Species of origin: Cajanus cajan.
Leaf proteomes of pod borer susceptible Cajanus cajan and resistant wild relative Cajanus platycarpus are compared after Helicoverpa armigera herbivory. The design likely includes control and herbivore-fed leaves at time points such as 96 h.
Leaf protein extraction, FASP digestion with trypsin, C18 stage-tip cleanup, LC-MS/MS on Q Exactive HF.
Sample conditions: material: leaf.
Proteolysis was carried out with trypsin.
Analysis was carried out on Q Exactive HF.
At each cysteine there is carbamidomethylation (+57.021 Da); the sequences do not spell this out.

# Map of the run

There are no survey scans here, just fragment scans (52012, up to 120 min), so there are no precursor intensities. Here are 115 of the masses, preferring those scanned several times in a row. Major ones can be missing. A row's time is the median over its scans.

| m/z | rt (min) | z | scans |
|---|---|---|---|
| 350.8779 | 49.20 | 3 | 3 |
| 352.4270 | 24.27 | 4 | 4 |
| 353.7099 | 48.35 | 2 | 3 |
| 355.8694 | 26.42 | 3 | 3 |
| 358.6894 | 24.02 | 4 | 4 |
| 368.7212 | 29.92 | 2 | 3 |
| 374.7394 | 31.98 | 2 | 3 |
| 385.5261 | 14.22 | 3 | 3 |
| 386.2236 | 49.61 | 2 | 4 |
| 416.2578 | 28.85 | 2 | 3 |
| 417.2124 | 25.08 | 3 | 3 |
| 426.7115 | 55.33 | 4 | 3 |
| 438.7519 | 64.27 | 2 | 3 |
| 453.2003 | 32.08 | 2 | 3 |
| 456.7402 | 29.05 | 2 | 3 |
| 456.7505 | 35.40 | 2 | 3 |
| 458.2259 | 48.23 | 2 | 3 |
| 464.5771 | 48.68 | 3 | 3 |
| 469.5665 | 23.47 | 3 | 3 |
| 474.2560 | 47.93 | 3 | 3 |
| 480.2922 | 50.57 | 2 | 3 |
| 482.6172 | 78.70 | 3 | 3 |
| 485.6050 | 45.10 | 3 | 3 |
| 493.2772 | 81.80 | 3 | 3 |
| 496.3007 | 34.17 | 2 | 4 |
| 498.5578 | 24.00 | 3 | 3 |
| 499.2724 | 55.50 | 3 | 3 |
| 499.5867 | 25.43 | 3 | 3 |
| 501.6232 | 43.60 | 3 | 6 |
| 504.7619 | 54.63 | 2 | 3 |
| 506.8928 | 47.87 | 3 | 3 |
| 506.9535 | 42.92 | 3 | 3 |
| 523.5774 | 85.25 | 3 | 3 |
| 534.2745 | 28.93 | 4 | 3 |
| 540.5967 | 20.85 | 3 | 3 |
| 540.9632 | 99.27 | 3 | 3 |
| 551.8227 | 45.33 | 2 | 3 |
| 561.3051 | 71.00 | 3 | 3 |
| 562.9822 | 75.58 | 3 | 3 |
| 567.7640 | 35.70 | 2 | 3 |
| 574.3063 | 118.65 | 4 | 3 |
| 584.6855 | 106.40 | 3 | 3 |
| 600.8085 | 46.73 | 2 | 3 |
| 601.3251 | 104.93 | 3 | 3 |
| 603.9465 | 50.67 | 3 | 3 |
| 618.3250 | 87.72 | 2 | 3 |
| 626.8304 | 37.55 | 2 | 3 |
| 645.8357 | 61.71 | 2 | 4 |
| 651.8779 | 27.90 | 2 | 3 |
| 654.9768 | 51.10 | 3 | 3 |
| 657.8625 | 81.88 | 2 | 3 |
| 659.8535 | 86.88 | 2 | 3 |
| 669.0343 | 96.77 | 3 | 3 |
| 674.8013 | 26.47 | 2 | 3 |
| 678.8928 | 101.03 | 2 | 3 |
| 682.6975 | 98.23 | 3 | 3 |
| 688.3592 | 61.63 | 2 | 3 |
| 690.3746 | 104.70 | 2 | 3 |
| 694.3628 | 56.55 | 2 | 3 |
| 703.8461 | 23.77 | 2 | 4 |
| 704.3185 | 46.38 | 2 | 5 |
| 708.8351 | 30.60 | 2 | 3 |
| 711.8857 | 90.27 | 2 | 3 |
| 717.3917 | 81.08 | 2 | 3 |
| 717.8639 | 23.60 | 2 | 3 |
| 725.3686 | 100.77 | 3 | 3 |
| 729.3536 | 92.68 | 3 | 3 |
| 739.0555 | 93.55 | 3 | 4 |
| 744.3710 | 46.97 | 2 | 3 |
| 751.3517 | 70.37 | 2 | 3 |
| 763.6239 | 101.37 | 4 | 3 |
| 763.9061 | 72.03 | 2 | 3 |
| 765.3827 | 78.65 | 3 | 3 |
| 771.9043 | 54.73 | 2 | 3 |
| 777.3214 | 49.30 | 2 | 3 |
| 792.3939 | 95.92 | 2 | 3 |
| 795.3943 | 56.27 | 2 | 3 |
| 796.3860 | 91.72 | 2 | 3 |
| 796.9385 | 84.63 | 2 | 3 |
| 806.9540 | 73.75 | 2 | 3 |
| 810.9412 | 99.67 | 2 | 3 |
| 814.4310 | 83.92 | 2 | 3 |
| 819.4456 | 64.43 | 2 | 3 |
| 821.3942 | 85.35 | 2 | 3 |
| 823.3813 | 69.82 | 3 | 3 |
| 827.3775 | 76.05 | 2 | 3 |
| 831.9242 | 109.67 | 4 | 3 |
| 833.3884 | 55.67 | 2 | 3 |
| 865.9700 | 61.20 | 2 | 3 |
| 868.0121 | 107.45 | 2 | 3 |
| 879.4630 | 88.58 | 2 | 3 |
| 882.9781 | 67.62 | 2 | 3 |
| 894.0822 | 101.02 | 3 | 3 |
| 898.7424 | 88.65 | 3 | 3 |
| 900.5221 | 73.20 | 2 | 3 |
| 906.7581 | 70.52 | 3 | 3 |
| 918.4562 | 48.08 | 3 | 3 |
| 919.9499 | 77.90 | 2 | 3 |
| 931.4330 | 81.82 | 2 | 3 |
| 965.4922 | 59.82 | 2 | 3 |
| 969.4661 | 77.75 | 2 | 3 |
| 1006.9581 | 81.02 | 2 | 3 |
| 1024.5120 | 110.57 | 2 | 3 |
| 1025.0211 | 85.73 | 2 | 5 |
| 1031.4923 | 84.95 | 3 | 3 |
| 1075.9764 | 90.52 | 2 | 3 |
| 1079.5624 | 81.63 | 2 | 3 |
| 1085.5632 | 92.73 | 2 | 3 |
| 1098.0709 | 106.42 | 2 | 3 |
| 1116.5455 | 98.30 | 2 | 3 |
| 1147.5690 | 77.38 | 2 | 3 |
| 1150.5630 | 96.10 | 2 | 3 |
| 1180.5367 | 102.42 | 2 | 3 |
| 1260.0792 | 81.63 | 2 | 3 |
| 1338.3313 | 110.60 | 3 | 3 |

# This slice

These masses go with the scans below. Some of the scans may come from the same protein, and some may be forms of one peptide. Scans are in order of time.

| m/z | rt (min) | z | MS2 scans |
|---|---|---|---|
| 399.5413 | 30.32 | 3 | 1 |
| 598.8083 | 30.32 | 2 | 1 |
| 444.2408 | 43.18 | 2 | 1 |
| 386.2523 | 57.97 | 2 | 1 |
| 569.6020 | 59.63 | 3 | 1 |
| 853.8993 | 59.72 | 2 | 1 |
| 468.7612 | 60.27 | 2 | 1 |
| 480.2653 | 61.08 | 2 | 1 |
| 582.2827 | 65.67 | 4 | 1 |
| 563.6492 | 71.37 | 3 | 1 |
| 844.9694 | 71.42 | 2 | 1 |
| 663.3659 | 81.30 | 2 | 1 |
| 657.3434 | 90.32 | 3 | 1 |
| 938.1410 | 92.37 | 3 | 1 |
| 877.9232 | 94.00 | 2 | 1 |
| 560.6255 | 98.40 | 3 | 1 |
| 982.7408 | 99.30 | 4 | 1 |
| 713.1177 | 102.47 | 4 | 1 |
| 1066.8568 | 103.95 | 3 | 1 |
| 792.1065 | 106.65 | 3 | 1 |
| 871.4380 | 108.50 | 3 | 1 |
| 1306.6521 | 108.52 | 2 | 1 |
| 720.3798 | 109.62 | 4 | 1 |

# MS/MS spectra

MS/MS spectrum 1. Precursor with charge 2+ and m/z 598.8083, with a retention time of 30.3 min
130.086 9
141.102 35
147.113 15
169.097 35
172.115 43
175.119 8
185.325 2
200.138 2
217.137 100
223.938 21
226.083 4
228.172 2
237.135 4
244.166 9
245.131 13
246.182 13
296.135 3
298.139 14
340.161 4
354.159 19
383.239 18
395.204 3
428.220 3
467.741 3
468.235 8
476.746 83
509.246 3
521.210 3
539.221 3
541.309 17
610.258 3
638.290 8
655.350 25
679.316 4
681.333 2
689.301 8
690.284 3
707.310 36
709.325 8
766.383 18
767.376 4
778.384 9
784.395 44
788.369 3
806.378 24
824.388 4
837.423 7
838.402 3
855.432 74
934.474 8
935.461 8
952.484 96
Peptide matches:
1. MLPAENGTHVK [confident, 99%]
Fragment assignments: 130.086 [y1-NH3], 141.102 [int(PA-CO)], 147.113 [y1], 169.097 [int(PA)], 217.137 [a2], 228.172 [y2-H2O], 237.135 [int(HV)], 245.131 [b2], 246.182 [y2], 296.135 [int(GTH)], 298.139 [int(PAE)], 383.239 [y3], 395.204 [int(GTHV)], 428.220 [y8²⁺], 467.741 [y9-H2O²⁺], 468.235 [y9-NH3²⁺], 476.746 [y9²⁺], 541.309 [y5], 655.350 [y6], 766.383 [y7-H2O], 784.395 [y7], 837.423 [y8-H2O], 838.402 [y8-NH3], 855.432 [y8], 934.474 [y9-H2O], 935.461 [y9-NH3], 952.484 [y9]

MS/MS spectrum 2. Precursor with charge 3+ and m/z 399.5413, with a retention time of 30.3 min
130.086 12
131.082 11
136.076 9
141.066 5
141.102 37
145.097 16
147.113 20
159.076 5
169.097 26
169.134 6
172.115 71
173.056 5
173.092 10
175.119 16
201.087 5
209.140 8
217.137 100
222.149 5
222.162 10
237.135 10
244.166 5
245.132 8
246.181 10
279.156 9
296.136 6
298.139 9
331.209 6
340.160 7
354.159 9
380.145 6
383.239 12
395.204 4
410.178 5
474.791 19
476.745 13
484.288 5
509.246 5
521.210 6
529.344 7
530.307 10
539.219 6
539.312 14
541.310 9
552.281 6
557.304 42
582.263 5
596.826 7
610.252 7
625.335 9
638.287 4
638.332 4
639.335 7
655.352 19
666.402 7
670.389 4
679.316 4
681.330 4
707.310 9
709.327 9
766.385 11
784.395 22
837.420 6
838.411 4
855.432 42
Same neutral mass as scan 1, at another charge and at about the same time. Recurring here: that scan's y1, y2, y3, y5, y6, y7, y8 and y9²⁺.
Peptide matches:
1. MLPAENGTHVK [confident, 99%]
Fragment assignments: 130.086 [y1-NH3], 147.113 [y1], 217.137 [a2], 245.132 [b2], 246.181 [y2], 296.136 [int(GTH)], 298.139 [int(PAE)], 383.239 [y3], 395.204 [int(GTHV)], 410.178 [int(NGTH)], 476.745 [y9²⁺], 484.288 [y4], 541.310 [y5], 638.332 [y6-NH3], 655.352 [y6], 766.385 [y7-H2O], 784.395 [y7], 837.420 [y8-H2O], 838.411 [y8-NH3], 855.432 [y8]

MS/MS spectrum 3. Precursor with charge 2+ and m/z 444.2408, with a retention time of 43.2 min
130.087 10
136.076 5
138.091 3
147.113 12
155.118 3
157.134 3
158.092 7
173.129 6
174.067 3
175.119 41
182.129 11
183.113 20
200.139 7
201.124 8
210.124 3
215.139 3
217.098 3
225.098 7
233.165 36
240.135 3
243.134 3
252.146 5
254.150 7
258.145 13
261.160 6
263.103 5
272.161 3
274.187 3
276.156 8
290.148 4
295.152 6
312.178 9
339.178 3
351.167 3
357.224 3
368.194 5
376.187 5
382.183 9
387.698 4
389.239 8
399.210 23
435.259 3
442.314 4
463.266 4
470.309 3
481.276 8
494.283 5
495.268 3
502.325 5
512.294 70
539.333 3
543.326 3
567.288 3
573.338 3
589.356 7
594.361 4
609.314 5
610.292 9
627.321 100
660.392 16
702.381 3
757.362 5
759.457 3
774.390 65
Peptide matches:
1. IFDISHR [confident, 99%]
Fragment assignments: 158.092 [y1-NH3], 173.129 [int(IS-CO)], 175.119 [y1], 183.113 [int(IS-H2O)], 201.124 [int(IS)], 225.098 [int(SH)], 233.165 [a2], 261.160 [b2], 263.103 [int(FD)], 295.152 [y2-NH3], 312.178 [y2], 376.187 [b3], 382.183 [y3-NH3], 387.698 [y6²⁺], 399.210 [y3], 494.283 [y4-H2O], 495.268 [y4-NH3], 512.294 [y4], 609.314 [y5-H2O], 610.292 [y5-NH3], 627.321 [y5], 757.362 [y6-NH3], 774.390 [y6]

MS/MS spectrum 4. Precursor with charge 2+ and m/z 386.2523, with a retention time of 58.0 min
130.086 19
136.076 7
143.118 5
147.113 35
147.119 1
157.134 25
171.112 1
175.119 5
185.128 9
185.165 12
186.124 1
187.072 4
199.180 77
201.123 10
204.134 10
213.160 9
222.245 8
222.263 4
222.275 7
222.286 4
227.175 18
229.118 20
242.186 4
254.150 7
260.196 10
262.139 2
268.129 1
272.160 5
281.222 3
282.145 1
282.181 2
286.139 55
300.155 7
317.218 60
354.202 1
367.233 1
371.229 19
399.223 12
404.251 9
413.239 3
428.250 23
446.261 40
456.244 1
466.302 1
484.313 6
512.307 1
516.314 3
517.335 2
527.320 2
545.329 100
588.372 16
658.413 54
Peptide matches:
1. ILVEGLK [tentative, 60%]
2. IIVEGLK [doubtful, 25%]
3. LLVEGLK [doubtful, 10%]
Fragment assignments for the first candidate: 130.086 [y1-NH3], 143.118 [int(GL-CO)], 147.113 [y1], 171.112 [int(GL)], 185.165 [int(LV-CO)], 187.072 [int(EG)], 199.180 [a2], 201.123 [int(VE-CO)], 213.160 [int(LV)], 227.175 [b2], 229.118 [int(VE)], 242.186 [y2-H2O], 260.196 [y2], 268.129 [int(VEG-H2O)], 282.145 [int(EGL-H2O)], 286.139 [int(VEG)], 300.155 [int(EGL)], 317.218 [y3], 399.223 [int(LVEG)], 428.250 [y4-H2O], 446.261 [y4], 484.313 [a5], 512.307 [b5], 527.320 [y5-H2O], 545.329 [y5], 658.413 [y6]

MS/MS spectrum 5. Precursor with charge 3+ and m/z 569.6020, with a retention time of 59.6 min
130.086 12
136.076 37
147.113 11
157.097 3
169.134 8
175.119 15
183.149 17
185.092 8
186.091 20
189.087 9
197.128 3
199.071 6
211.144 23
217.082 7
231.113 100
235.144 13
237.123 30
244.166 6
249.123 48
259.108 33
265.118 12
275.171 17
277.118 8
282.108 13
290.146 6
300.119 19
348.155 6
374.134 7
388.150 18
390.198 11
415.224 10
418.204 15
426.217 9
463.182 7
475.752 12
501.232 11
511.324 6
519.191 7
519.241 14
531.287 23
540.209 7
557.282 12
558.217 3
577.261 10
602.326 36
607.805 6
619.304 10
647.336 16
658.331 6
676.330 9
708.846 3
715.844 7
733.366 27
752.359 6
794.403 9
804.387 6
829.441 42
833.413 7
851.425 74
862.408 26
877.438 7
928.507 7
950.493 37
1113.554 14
Peptide matches:
1. EFDTTYVGFKEDGAK [confident, 99%]
Fragment assignments: 130.086 [y1-NH3], 136.076 [imm. Y], 147.113 [y1], 157.097 [int(VG)], 189.087 [int(DT-CO)], 199.071 [int(DT-H2O)], 217.082 [int(DT)], 237.123 [int(TY-CO)], 249.123 [a2], 259.108 [b2-H2O], 265.118 [int(TY)], 275.171 [y3], 277.118 [b2], 374.134 [b3-H2O], 390.198 [y4], 426.217 [y8²⁺], 475.752 [y9²⁺], 501.232 [y5-H2O], 519.241 [y5], 557.282 [y10²⁺], 607.805 [y11²⁺], 647.336 [y6], 658.331 [y12²⁺], 715.844 [y13²⁺], 794.403 [y7], 833.413 [y8-H2O], 851.425 [y8], 950.493 [y9], 1113.554 [y10]
Likely also present: EFEMALQDR (2+, m/z 569.76): 175.119 [y1], 290.146 [y2], 418.204 [y3], 531.287 [y4], 602.326 [y5], 733.366 [y6], 862.408 [y7]

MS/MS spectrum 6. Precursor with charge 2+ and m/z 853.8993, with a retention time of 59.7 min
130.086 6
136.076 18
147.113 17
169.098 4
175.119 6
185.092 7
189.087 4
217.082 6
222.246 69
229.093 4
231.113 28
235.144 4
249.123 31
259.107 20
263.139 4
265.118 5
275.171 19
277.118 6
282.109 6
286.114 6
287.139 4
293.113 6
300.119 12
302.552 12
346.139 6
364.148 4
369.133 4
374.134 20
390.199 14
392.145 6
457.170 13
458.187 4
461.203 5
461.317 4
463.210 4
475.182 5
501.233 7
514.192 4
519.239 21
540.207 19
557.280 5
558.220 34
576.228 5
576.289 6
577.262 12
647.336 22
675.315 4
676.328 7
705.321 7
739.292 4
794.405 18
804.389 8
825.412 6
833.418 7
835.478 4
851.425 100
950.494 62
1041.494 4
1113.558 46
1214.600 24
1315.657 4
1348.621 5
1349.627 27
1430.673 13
Same neutral mass as scan 5, in a different charge state and at about the same time. Recurring here: scan 5's y4, y5, y6, y7, y8, y9, y10 and y10²⁺.
Peptide matches:
1. EFDTTYVGFKEDGAK [confident, 99%]
Fragment assignments: 130.086 [y1-NH3], 136.076 [imm. Y], 147.113 [y1], 189.087 [int(DT-CO)], 217.082 [int(DT)], 235.144 [int(YV-CO)], 249.123 [a2], 259.107 [b2-H2O], 263.139 [int(YV)], 265.118 [int(TY)], 275.171 [y3], 277.118 [b2], 364.148 [a3], 374.134 [b3-H2O], 390.199 [y4], 392.145 [b3], 475.182 [b4-H2O], 501.233 [y5-H2O], 519.239 [y5], 557.280 [y10²⁺], 576.228 [b5-H2O], 647.336 [y6], 739.292 [b6-H2O], 794.405 [y7], 833.418 [y8-H2O], 851.425 [y8], 950.494 [y9], 1113.558 [y10], 1214.600 [y11], 1315.657 [y12], 1430.673 [y13]

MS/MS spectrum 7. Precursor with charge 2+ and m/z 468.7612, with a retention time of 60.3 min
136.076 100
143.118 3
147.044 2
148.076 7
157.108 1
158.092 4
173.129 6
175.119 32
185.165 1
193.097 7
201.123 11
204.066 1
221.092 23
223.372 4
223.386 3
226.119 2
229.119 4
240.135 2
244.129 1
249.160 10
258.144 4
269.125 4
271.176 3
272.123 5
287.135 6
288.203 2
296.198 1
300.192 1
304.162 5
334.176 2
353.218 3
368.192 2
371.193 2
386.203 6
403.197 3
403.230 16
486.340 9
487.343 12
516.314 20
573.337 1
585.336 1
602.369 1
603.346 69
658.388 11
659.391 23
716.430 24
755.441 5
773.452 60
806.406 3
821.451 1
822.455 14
Peptide matches:
1. YGLSIVER [confident, 99%]
Fragment assignments: 136.076 [imm. Y], 157.108 [y1-H2O], 158.092 [y1-NH3], 173.129 [int(LS-CO)], 175.119 [y1], 193.097 [a2], 201.123 [int(LS)], 221.092 [b2], 229.119 [int(VE)], 240.135 [int(GLS-H2O)], 258.144 [int(GLS)], 287.135 [y2-NH3], 300.192 [int(SIV)], 304.162 [y2], 334.176 [b3], 386.203 [y3-NH3], 403.197 [b4-H2O], 403.230 [y3], 516.314 [y4], 585.336 [y5-H2O], 603.346 [y5], 716.430 [y6], 755.441 [y7-H2O], 773.452 [y7]

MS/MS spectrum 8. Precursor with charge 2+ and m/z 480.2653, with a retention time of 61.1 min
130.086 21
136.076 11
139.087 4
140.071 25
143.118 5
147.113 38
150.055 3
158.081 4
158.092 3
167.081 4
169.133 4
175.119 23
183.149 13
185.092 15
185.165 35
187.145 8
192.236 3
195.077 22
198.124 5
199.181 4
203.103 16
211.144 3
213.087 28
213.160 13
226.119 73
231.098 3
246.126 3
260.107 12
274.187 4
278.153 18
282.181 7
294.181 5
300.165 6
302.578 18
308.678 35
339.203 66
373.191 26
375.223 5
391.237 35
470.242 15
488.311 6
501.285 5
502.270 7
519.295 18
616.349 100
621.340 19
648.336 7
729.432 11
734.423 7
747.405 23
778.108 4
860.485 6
Peptide matches:
1. ETLPQLMK [confident, 99%]
Fragment assignments: 130.086 [y1-NH3], 147.113 [y1], 203.103 [a2], 213.087 [b2-H2O], 231.098 [b2], 278.153 [y2], 300.165 [y5-NH3²⁺], 308.678 [y5²⁺], 339.203 [int(LPQ)], 373.191 [int(QLM)], 391.237 [y3], 470.242 [int(PQLM)], 501.285 [y4-H2O], 502.270 [y4-NH3], 519.295 [y4], 616.349 [y5], 729.432 [y6]

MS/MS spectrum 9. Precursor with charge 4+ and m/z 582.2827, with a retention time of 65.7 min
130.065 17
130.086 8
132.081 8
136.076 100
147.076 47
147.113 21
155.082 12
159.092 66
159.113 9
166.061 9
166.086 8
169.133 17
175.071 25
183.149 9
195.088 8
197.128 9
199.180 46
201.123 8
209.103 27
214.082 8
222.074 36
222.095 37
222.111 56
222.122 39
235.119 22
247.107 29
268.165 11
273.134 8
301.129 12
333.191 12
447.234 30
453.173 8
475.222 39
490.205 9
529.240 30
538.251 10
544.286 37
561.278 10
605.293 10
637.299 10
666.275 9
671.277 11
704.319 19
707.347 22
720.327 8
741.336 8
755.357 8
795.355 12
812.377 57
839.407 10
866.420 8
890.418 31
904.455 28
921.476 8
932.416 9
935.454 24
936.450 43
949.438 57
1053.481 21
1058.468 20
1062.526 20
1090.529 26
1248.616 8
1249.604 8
Peptide matches:
1. SSGPLAHADEIWIHGGHNNWK [confident, 99%]
Fragment assignments: 130.086 [y1-NH3], 147.076 [a2], 147.113 [y1], 159.092 [imm. W], 175.071 [b2], 214.082 [b3-H2O], 268.165 [int(GPL)], 333.191 [y2], 447.234 [y3], 453.173 [int(HADE)], 475.222 [y8²⁺], 561.278 [y4], 605.293 [y15³⁺], 755.357 [y6], 795.355 [y7-NH3], 812.377 [y7], 932.416 [y8-NH3], 949.438 [y8], 1062.526 [y9]

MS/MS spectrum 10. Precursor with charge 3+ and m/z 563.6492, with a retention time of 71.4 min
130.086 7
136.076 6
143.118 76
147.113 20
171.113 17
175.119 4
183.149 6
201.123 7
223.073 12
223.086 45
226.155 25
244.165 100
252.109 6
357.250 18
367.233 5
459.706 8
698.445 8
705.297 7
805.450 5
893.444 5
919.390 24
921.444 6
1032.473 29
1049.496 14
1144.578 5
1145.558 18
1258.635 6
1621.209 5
Peptide matches:
1. AVQDLNHNVDIILPK [fairly confident, 90%]
Fragment assignments: 130.086 [y1-NH3], 143.118 [a2], 147.113 [y1], 171.113 [b2], 226.155 [y2-H2O], 244.165 [y2], 252.109 [int(NH)], 357.250 [y3], 698.445 [y6]

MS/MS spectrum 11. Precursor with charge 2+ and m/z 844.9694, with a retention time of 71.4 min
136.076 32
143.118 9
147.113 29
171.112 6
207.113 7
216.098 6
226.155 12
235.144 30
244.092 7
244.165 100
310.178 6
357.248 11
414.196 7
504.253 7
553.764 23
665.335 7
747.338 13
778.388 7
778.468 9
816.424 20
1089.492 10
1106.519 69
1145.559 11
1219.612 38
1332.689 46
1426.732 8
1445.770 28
The same neutral mass as scan 10, at another charge and at about the same time. The peaks in common include that scan's b2, y1, y2 and y3.
Peptide matches:
1. AVQDLNHNVDIILPK [confident, 99%]
Fragment assignments: 143.118 [a2], 147.113 [y1], 171.112 [b2], 216.098 [int(QD-CO)], 226.155 [y2-H2O], 244.092 [int(QD)], 244.165 [y2], 357.248 [y3], 414.196 [b4], 553.764 [b10²⁺], 778.388 [b7], 1089.492 [b10-NH3], 1106.519 [b10], 1219.612 [b11], 1332.689 [b12], 1445.770 [b13]

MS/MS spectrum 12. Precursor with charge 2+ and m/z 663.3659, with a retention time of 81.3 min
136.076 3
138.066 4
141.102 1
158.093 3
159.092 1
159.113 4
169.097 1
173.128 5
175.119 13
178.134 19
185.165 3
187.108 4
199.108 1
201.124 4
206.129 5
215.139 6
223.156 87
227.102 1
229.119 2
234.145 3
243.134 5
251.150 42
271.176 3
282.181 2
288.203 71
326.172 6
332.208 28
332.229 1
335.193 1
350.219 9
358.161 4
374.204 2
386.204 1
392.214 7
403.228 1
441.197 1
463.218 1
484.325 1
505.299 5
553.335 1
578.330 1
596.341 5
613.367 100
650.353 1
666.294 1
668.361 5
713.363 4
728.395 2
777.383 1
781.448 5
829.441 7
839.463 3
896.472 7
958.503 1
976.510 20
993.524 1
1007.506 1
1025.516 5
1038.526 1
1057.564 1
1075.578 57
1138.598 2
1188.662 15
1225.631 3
Peptide matches: unidentified

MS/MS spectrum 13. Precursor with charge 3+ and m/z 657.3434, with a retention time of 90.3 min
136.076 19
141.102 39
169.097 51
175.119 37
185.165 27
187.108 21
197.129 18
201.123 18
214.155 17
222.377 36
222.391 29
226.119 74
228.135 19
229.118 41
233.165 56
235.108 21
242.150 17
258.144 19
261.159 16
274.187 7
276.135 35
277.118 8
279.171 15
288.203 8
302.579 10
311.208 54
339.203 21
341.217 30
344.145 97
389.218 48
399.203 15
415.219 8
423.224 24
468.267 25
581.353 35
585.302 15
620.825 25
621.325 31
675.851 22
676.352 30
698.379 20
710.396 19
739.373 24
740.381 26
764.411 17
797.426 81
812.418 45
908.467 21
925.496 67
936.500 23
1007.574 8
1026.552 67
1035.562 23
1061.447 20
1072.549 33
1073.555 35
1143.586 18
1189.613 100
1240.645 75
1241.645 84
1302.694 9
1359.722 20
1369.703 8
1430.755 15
Peptide matches:
1. LDDVPAGIYTLNCLHLR [confident, 99%]
Fragment assignments: 136.076 [imm. Y], 175.119 [y1], 201.123 [a2], 226.119 [int(PAG)], 229.118 [b2], 242.150 [int(AGI)], 288.203 [y2], 339.203 [int(PAGI)], 344.145 [b3], 698.379 [y5], 764.411 [y13²⁺], 812.418 [y6], 925.496 [y7], 1026.552 [y8], 1189.613 [y9], 1302.694 [y10], 1359.722 [y11], 1430.755 [y12]

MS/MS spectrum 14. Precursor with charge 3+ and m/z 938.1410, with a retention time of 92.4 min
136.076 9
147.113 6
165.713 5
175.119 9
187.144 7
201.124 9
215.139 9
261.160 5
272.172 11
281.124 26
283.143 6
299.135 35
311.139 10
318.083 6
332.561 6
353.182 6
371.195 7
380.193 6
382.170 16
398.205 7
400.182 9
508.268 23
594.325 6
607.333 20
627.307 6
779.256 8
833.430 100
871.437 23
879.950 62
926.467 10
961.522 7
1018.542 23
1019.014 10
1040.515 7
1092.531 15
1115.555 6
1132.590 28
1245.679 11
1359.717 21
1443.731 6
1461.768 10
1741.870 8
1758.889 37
Peptide matches:
1. AGSTVTIFYNPSNTNLNGKPEVWFR [fairly confident, 90%]
Fragment assignments: 136.076 [imm. Y], 175.119 [y1], 187.144 [int(TI-CO)], 201.124 [int(TV)], 215.139 [int(TI)], 261.160 [int(IF)], 283.143 [int(FY-CO)], 299.135 [b4-H2O], 311.139 [int(FY)], 398.205 [b5-H2O], 400.182 [int(PSNT)], 508.268 [y3], 607.333 [y4], 627.307 [int(PSNTNL)], 833.430 [y6], 871.437 [y15-NH3²⁺], 879.950 [y15²⁺], 961.522 [y7], 1018.542 [y8], 1115.555 [y9-NH3], 1132.590 [y9], 1245.679 [y10], 1359.717 [y11], 1443.731 [y12-NH3], 1741.870 [y15-NH3], 1758.889 [y15]

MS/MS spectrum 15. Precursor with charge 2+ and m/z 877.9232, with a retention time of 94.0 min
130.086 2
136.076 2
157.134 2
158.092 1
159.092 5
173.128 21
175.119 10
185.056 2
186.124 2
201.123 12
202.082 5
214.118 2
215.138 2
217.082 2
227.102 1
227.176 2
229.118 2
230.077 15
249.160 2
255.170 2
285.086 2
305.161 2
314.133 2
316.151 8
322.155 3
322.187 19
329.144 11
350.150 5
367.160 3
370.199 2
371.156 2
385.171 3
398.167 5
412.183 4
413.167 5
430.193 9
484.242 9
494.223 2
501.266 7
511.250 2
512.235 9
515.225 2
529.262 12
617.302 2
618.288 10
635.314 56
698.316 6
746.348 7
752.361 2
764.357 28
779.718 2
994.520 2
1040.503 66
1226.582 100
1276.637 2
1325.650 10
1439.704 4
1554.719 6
Peptide matches:
1. SIDNVWYIEPSEFR [confident, 99%]
Fragment assignments: 136.076 [imm. Y], 158.092 [y1-NH3], 159.092 [imm. W], 173.128 [a2], 175.119 [y1], 186.124 [int(NV-CO)], 201.123 [b2], 202.082 [int(DN-CO)], 214.118 [int(NV)], 217.082 [int(SE)], 227.102 [int(EP)], 229.118 [int(ID)], 230.077 [int(DN)], 305.161 [y2-NH3], 314.133 [int(EPS)], 316.151 [b3], 322.155 [int(WY-CO)], 322.187 [y2], 329.144 [int(DNV)], 350.150 [int(WY)], 412.183 [b4-H2O], 413.167 [b4-NH3], 430.193 [b4], 501.266 [a5], 511.250 [b5-H2O], 512.235 [b5-NH3], 515.225 [int(DNVW)], 529.262 [b5], 617.302 [y5-H2O], 618.288 [y5-NH3], 635.314 [y5], 698.316 [b6-NH3], 746.348 [y6-H2O], 764.357 [y6], 1040.503 [y8], 1226.582 [y9], 1325.650 [y10], 1439.704 [y11], 1554.719 [y12]

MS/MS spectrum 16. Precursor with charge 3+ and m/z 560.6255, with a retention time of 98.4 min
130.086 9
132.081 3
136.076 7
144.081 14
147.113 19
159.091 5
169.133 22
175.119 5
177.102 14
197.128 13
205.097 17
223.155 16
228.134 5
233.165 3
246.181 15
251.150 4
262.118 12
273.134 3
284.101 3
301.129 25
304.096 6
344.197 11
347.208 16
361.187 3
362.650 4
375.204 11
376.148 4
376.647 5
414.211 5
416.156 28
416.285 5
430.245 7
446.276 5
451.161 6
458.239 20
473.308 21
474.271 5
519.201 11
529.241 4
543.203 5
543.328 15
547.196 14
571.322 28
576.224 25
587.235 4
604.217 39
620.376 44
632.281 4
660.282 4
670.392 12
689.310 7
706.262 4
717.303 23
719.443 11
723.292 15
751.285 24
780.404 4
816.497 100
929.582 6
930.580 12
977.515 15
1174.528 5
Peptide matches:
1. FGMDYHIPVFGGIVK [confident, 99%]
Fragment assignments: 130.086 [y1-NH3], 136.076 [imm. Y], 147.113 [y1], 177.102 [a2], 205.097 [b2], 228.134 [int(GGI)], 246.181 [y2], 262.118 [int(FGG)], 304.096 [int(GMD)], 344.197 [int(PVF)], 361.187 [int(VFGG)], 375.204 [int(FGGI)], 376.148 [b6²⁺], 414.211 [int(YHI)], 416.156 [int(DYH)], 416.285 [y4], 451.161 [b4], 458.239 [int(PVFGG)], 473.308 [y5], 529.241 [int(DYHI)], 547.196 [int(MDYH)], 571.322 [int(PVFGGI)], 620.376 [y6], 719.443 [y7], 723.292 [a6], 751.285 [b6], 816.497 [y8], 929.582 [y9]

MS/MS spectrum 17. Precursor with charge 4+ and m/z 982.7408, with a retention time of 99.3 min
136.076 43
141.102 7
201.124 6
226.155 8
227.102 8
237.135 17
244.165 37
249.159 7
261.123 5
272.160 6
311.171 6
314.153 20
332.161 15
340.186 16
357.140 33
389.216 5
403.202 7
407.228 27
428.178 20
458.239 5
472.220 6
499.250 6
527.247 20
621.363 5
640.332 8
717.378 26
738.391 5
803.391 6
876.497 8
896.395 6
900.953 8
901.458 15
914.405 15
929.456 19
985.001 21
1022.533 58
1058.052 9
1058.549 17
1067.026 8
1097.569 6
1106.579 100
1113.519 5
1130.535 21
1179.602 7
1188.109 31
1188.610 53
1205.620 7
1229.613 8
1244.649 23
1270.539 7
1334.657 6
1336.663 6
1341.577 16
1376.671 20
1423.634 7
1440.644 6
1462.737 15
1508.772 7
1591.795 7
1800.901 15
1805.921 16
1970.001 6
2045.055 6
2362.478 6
Peptide matches:
1. MSIASFYNPGSDAVIYPAPELLEKEAEEKNQVYPK [confident, 99%]
Fragment assignments: 136.076 [imm. Y], 201.124 [int(SI)], 226.155 [y2-H2O], 227.102 [int(PE)], 244.165 [y2], 261.123 [int(YP)], 272.160 [int(SIA)], 314.153 [b3-H2O], 332.161 [b3], 340.186 [int(PEL)], 357.140 [int(PGSD)], 389.216 [y3-H2O], 403.202 [b4], 407.228 [y3], 428.178 [int(PGSDA)], 472.220 [b5-H2O], 527.247 [int(PGSDAV)], 621.363 [int(PAPELL)], 876.497 [y7], 896.395 [b8-H2O], 914.405 [b8], 1022.533 [y17²⁺], 1058.052 [y18²⁺], 1058.549 [y18²⁺+i], 1097.569 [y19-H2O²⁺], 1106.579 [y19²⁺], 1179.602 [y20-NH3²⁺], 1188.109 [y20²⁺], 1188.610 [y20²⁺+i], 1205.620 [y10], 1244.649 [y21²⁺], 1270.539 [b12], 1334.657 [y11], 1341.577 [b13], 1440.644 [b14], 1591.795 [y13]

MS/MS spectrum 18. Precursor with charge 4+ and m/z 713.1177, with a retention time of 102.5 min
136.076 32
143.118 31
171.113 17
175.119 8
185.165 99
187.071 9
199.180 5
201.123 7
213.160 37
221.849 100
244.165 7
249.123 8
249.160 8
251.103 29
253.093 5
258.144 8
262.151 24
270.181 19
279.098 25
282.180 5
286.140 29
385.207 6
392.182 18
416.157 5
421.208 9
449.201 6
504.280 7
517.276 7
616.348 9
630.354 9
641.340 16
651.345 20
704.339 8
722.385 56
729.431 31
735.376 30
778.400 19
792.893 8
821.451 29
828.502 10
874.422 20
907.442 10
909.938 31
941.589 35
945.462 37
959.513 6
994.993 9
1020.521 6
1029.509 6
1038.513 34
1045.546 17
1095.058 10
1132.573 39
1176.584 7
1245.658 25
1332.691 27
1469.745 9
Peptide matches:
1. LVGIDYLSVAAYDHSISSHVAFLESR [confident, 99%]
Fragment assignments: 136.076 [imm. Y], 143.118 [int(GI-CO)], 171.113 [int(GI)], 175.119 [y1], 185.165 [a2], 201.123 [int(LS)], 213.160 [b2], 251.103 [int(DY-CO)], 253.093 [int(DH)], 258.144 [int(SVA)], 262.151 [y2], 270.181 [b3], 279.098 [int(DY)], 286.140 [int(GID)], 385.207 [int(VGID)], 392.182 [int(IDY)], 416.157 [int(YDH)], 449.201 [int(GIDY)], 504.280 [y4], 651.345 [y5], 722.385 [y6], 735.376 [y13²⁺], 792.893 [y14²⁺], 821.451 [y7], 874.422 [y15²⁺], 909.938 [y16²⁺], 945.462 [y17²⁺], 994.993 [y18²⁺], 1029.509 [y19-H2O²⁺], 1038.513 [y19²⁺], 1045.546 [y9], 1095.058 [y20²⁺], 1132.573 [y10], 1176.584 [y21²⁺], 1245.658 [y11], 1332.691 [y12], 1469.745 [y13]
Likely also present: GEEGILVLVCLPK (2+, m/z 713.90): 187.071 [b2], 244.165 [y2], 616.348 [y5], 729.431 [y6], 828.502 [y7], 941.589 [y8]

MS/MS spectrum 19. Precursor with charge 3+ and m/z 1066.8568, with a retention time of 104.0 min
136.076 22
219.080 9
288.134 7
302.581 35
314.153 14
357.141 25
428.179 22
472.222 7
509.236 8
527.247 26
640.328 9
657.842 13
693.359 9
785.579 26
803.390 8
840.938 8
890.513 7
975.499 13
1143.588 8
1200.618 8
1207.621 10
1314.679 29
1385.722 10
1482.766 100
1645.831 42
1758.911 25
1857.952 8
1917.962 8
Peptide matches:
1. MSIASFYNPGSDAVIYPAPELLEKEAEEK [fairly confident, 90%]
Fragment assignments: 136.076 [imm. Y], 219.080 [b2], 314.153 [b3-H2O], 357.141 [int(PGSD)], 428.179 [int(PGSDA)], 472.222 [b5-H2O], 527.247 [int(PGSDAV)], 657.842 [y11²⁺], 693.359 [y12²⁺], 975.499 [y8], 1314.679 [y11], 1385.722 [y12], 1482.766 [y13], 1645.831 [y14], 1758.911 [y15]

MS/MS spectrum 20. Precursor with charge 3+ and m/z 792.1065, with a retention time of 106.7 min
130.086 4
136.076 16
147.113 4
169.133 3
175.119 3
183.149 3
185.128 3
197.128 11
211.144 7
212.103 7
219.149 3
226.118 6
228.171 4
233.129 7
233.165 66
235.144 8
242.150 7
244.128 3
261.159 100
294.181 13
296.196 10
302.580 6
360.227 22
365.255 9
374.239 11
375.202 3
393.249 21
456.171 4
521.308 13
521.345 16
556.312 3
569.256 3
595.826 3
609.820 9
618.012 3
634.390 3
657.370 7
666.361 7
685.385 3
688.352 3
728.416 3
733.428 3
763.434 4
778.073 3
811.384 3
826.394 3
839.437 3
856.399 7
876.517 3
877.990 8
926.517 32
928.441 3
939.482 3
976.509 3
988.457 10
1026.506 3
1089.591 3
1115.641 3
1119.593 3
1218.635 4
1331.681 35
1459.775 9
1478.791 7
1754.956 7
Peptide matches:
1. LFVYPPVVKPDQDIEIFLNK [confident, 99%]
Fragment assignments: 130.086 [y1-NH3], 136.076 [imm. Y], 147.113 [y1], 169.133 [int(PV-CO)], 197.128 [int(PV)], 228.171 [int(VK)], 233.165 [a2], 244.128 [y2-NH3], 261.159 [b2], 294.181 [int(PPV)], 296.196 [int(PVV)], 360.227 [b3], 374.239 [y3], 375.202 [int(FLN)], 393.249 [int(PPVV)], 456.171 [int(PDQD)], 521.308 [y4], 521.345 [int(PPVVK)], 569.256 [int(PDQDI)], 634.390 [y5], 763.434 [y6], 876.517 [y7], 877.990 [y15²⁺], 926.517 [y16²⁺], 1119.593 [y9], 1331.681 [y11], 1459.775 [y12], 1754.956 [y15]

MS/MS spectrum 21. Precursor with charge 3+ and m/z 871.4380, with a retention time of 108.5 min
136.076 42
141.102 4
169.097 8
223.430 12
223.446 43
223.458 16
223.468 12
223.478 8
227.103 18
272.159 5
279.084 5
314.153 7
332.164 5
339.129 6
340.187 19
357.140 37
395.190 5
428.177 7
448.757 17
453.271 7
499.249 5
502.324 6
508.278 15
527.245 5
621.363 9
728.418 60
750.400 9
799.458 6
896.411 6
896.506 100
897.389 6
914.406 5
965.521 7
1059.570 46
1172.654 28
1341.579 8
Compared with scan 19, this peptide measures about 586.26 Da lighter. Shifted by that mass: that scan's y11 to 728.418 (y6 here), y12 to 799.458 (y7 here), y13 to 896.506 (y8 here), y14 to 1059.570 (y9 here), y15 to 1172.654 (y10 here).
Peptide matches:
1. MSIASFYNPGSDAVIYPAPELLEK [fairly confident, 90%]
Fragment assignments: 136.076 [imm. Y], 141.102 [int(PA-CO)], 169.097 [int(PA)], 227.103 [int(PE)], 272.159 [int(SIA)], 314.153 [b3-H2O], 332.164 [b3], 340.187 [int(PEL)], 357.140 [int(PGSD)], 395.190 [int(PAPE)], 428.177 [int(PGSDA)], 448.757 [y8²⁺], 453.271 [int(PELL)], 502.324 [y4], 508.278 [int(PAPEL)], 527.245 [int(PGSDAV)], 621.363 [int(PAPELL)], 728.418 [y6], 799.458 [y7], 896.506 [y8], 914.406 [b8], 1059.570 [y9], 1172.654 [y10], 1341.579 [b13]

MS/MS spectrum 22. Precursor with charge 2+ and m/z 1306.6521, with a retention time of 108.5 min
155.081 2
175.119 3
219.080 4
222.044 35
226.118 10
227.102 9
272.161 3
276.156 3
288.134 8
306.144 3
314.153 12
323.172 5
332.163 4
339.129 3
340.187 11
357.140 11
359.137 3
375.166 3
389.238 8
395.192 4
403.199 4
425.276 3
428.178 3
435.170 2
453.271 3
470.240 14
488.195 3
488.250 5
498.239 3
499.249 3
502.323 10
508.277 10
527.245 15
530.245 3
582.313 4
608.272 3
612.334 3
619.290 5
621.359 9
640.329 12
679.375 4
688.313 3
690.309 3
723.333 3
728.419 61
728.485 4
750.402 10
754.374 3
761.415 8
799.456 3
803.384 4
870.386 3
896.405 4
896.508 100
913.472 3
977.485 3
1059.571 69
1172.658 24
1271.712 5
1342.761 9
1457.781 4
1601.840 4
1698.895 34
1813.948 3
Same neutral mass as scan 21, in a different charge state and at about the same time. Shared peaks include that scan's b3, y4, y6, y7, y8, y9 and y10.
Peptide matches:
1. MSIASFYNPGSDAVIYPAPELLEK [confident, 99%]
Fragment assignments: 155.081 [int(PG)], 219.080 [b2], 227.102 [int(PE)], 272.161 [int(SIA)], 276.156 [y2], 288.134 [int(ASF-H2O)], 306.144 [int(ASF)], 314.153 [b3-H2O], 332.163 [b3], 340.187 [int(PEL)], 357.140 [int(PGSD)], 375.166 [int(YNP)], 389.238 [y3], 395.192 [int(PAPE)], 403.199 [b4], 428.178 [int(PGSDA)], 453.271 [int(PELL)], 502.323 [y4], 508.277 [int(PAPEL)], 527.245 [int(PGSDAV)], 582.313 [int(PELLE)], 619.290 [b6-H2O], 621.359 [int(PAPELL)], 728.419 [y6], 799.456 [y7], 896.405 [b8-H2O], 896.508 [y8], 1059.571 [y9], 1172.658 [y10], 1271.712 [y11], 1342.761 [y12], 1457.781 [y13], 1601.840 [y15], 1698.895 [y16]

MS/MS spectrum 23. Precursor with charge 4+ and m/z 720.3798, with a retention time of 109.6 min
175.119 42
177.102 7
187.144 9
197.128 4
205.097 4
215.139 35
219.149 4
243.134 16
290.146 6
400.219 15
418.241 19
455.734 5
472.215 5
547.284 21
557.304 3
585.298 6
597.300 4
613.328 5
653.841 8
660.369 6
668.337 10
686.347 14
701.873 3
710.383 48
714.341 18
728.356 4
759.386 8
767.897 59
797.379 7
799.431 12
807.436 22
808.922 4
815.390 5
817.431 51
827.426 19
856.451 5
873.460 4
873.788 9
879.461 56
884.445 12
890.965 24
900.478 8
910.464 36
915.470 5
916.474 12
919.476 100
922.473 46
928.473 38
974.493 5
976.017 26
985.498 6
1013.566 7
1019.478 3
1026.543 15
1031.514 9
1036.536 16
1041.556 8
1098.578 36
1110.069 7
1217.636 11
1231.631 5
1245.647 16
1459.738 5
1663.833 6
Peptide matches: unassigned

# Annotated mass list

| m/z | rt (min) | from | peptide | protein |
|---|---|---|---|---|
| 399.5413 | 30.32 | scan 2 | MLPAENGTHVK | starch synthase (A0A151T6W8) |
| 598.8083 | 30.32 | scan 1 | MLPAENGTHVK | starch synthase (A0A151T6W8) |
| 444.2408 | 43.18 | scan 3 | IFDISHR | Kynurenine formamidase (A0A151U7S0) |
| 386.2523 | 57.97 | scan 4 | ILVEGLK (I or L uncertain) | Kynurenine formamidase (A0A151U7S0) |
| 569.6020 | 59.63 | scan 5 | EFDTTYVGFKEDGAK | Kynurenine formamidase (A0A151U7S0) |
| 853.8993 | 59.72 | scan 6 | EFDTTYVGFKEDGAK | Kynurenine formamidase (A0A151U7S0) |
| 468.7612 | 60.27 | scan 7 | YGLSIVER | starch synthase (A0A151T6W8) |
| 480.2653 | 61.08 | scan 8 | ETLPQLMK | starch synthase (A0A151T6W8) |
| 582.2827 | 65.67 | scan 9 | SSGPLAHADEIWIHGGHNNWK | starch synthase (A0A151T6W8) |
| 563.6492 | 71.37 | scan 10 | AVQDLNHNVDIILPK | starch synthase (A0A151T6W8) |
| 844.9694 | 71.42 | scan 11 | AVQDLNHNVDIILPK | starch synthase (A0A151T6W8) |
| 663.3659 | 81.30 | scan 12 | unassigned | - |
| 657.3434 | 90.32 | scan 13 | LDDVPAGIYTLNCLHLR | Kynurenine formamidase (A0A151U7S0) |
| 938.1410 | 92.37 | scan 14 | AGSTVTIFYNPSNTNLNGKPEVWFR | starch synthase (A0A151T6W8) |
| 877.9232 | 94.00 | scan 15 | SIDNVWYIEPSEFR | starch synthase (A0A151T6W8) |
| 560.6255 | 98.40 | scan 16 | FGMDYHIPVFGGIVK | starch synthase (A0A151T6W8) |
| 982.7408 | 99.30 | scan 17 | MSIASFYNPGSDAVIYPAPELLEKEAEEKNQVYPK | aminocyclopropanecarboxylate oxidase (A0A151U1I2) |
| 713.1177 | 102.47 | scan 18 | LVGIDYLSVAAYDHSISSHVAFLESR | Kynurenine formamidase (A0A151U7S0) |
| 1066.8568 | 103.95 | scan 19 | MSIASFYNPGSDAVIYPAPELLEKEAEEK | aminocyclopropanecarboxylate oxidase (A0A151U1I2) |
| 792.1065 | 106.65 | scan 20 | LFVYPPVVKPDQDIEIFLNK | starch synthase (A0A151T6W8) |
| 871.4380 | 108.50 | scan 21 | MSIASFYNPGSDAVIYPAPELLEK | aminocyclopropanecarboxylate oxidase (A0A151U1I2) |
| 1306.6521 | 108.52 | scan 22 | MSIASFYNPGSDAVIYPAPELLEK | aminocyclopropanecarboxylate oxidase (A0A151U1I2) |
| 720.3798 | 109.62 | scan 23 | unassigned | - |

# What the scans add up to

- Scans 1, 2, 7, 8, 9, 10, 11, 14, 15, 16 and 20: 9 peptides of starch synthase (KK1_017328, A0A151T6W8). These scans cover residues 184-203, 342-349, 354-367, 379-407, 530-554, 572-582, 611-625 and 657-671 of its 1079 residues.
- Scans 3, 4, 5, 6, 13 and 18: 5 peptides of Kynurenine formamidase (KK1_008068, A0A151U7S0). These scans cover residues 62-68, 187-201, 211-236 and 239-262 of its 277 residues.
- Scans 17, 19, 21 and 22: 3 peptides of aminocyclopropanecarboxylate oxidase (KK1_005770, A0A151U1I2). These scans cover residues 245-279 of its 315 residues.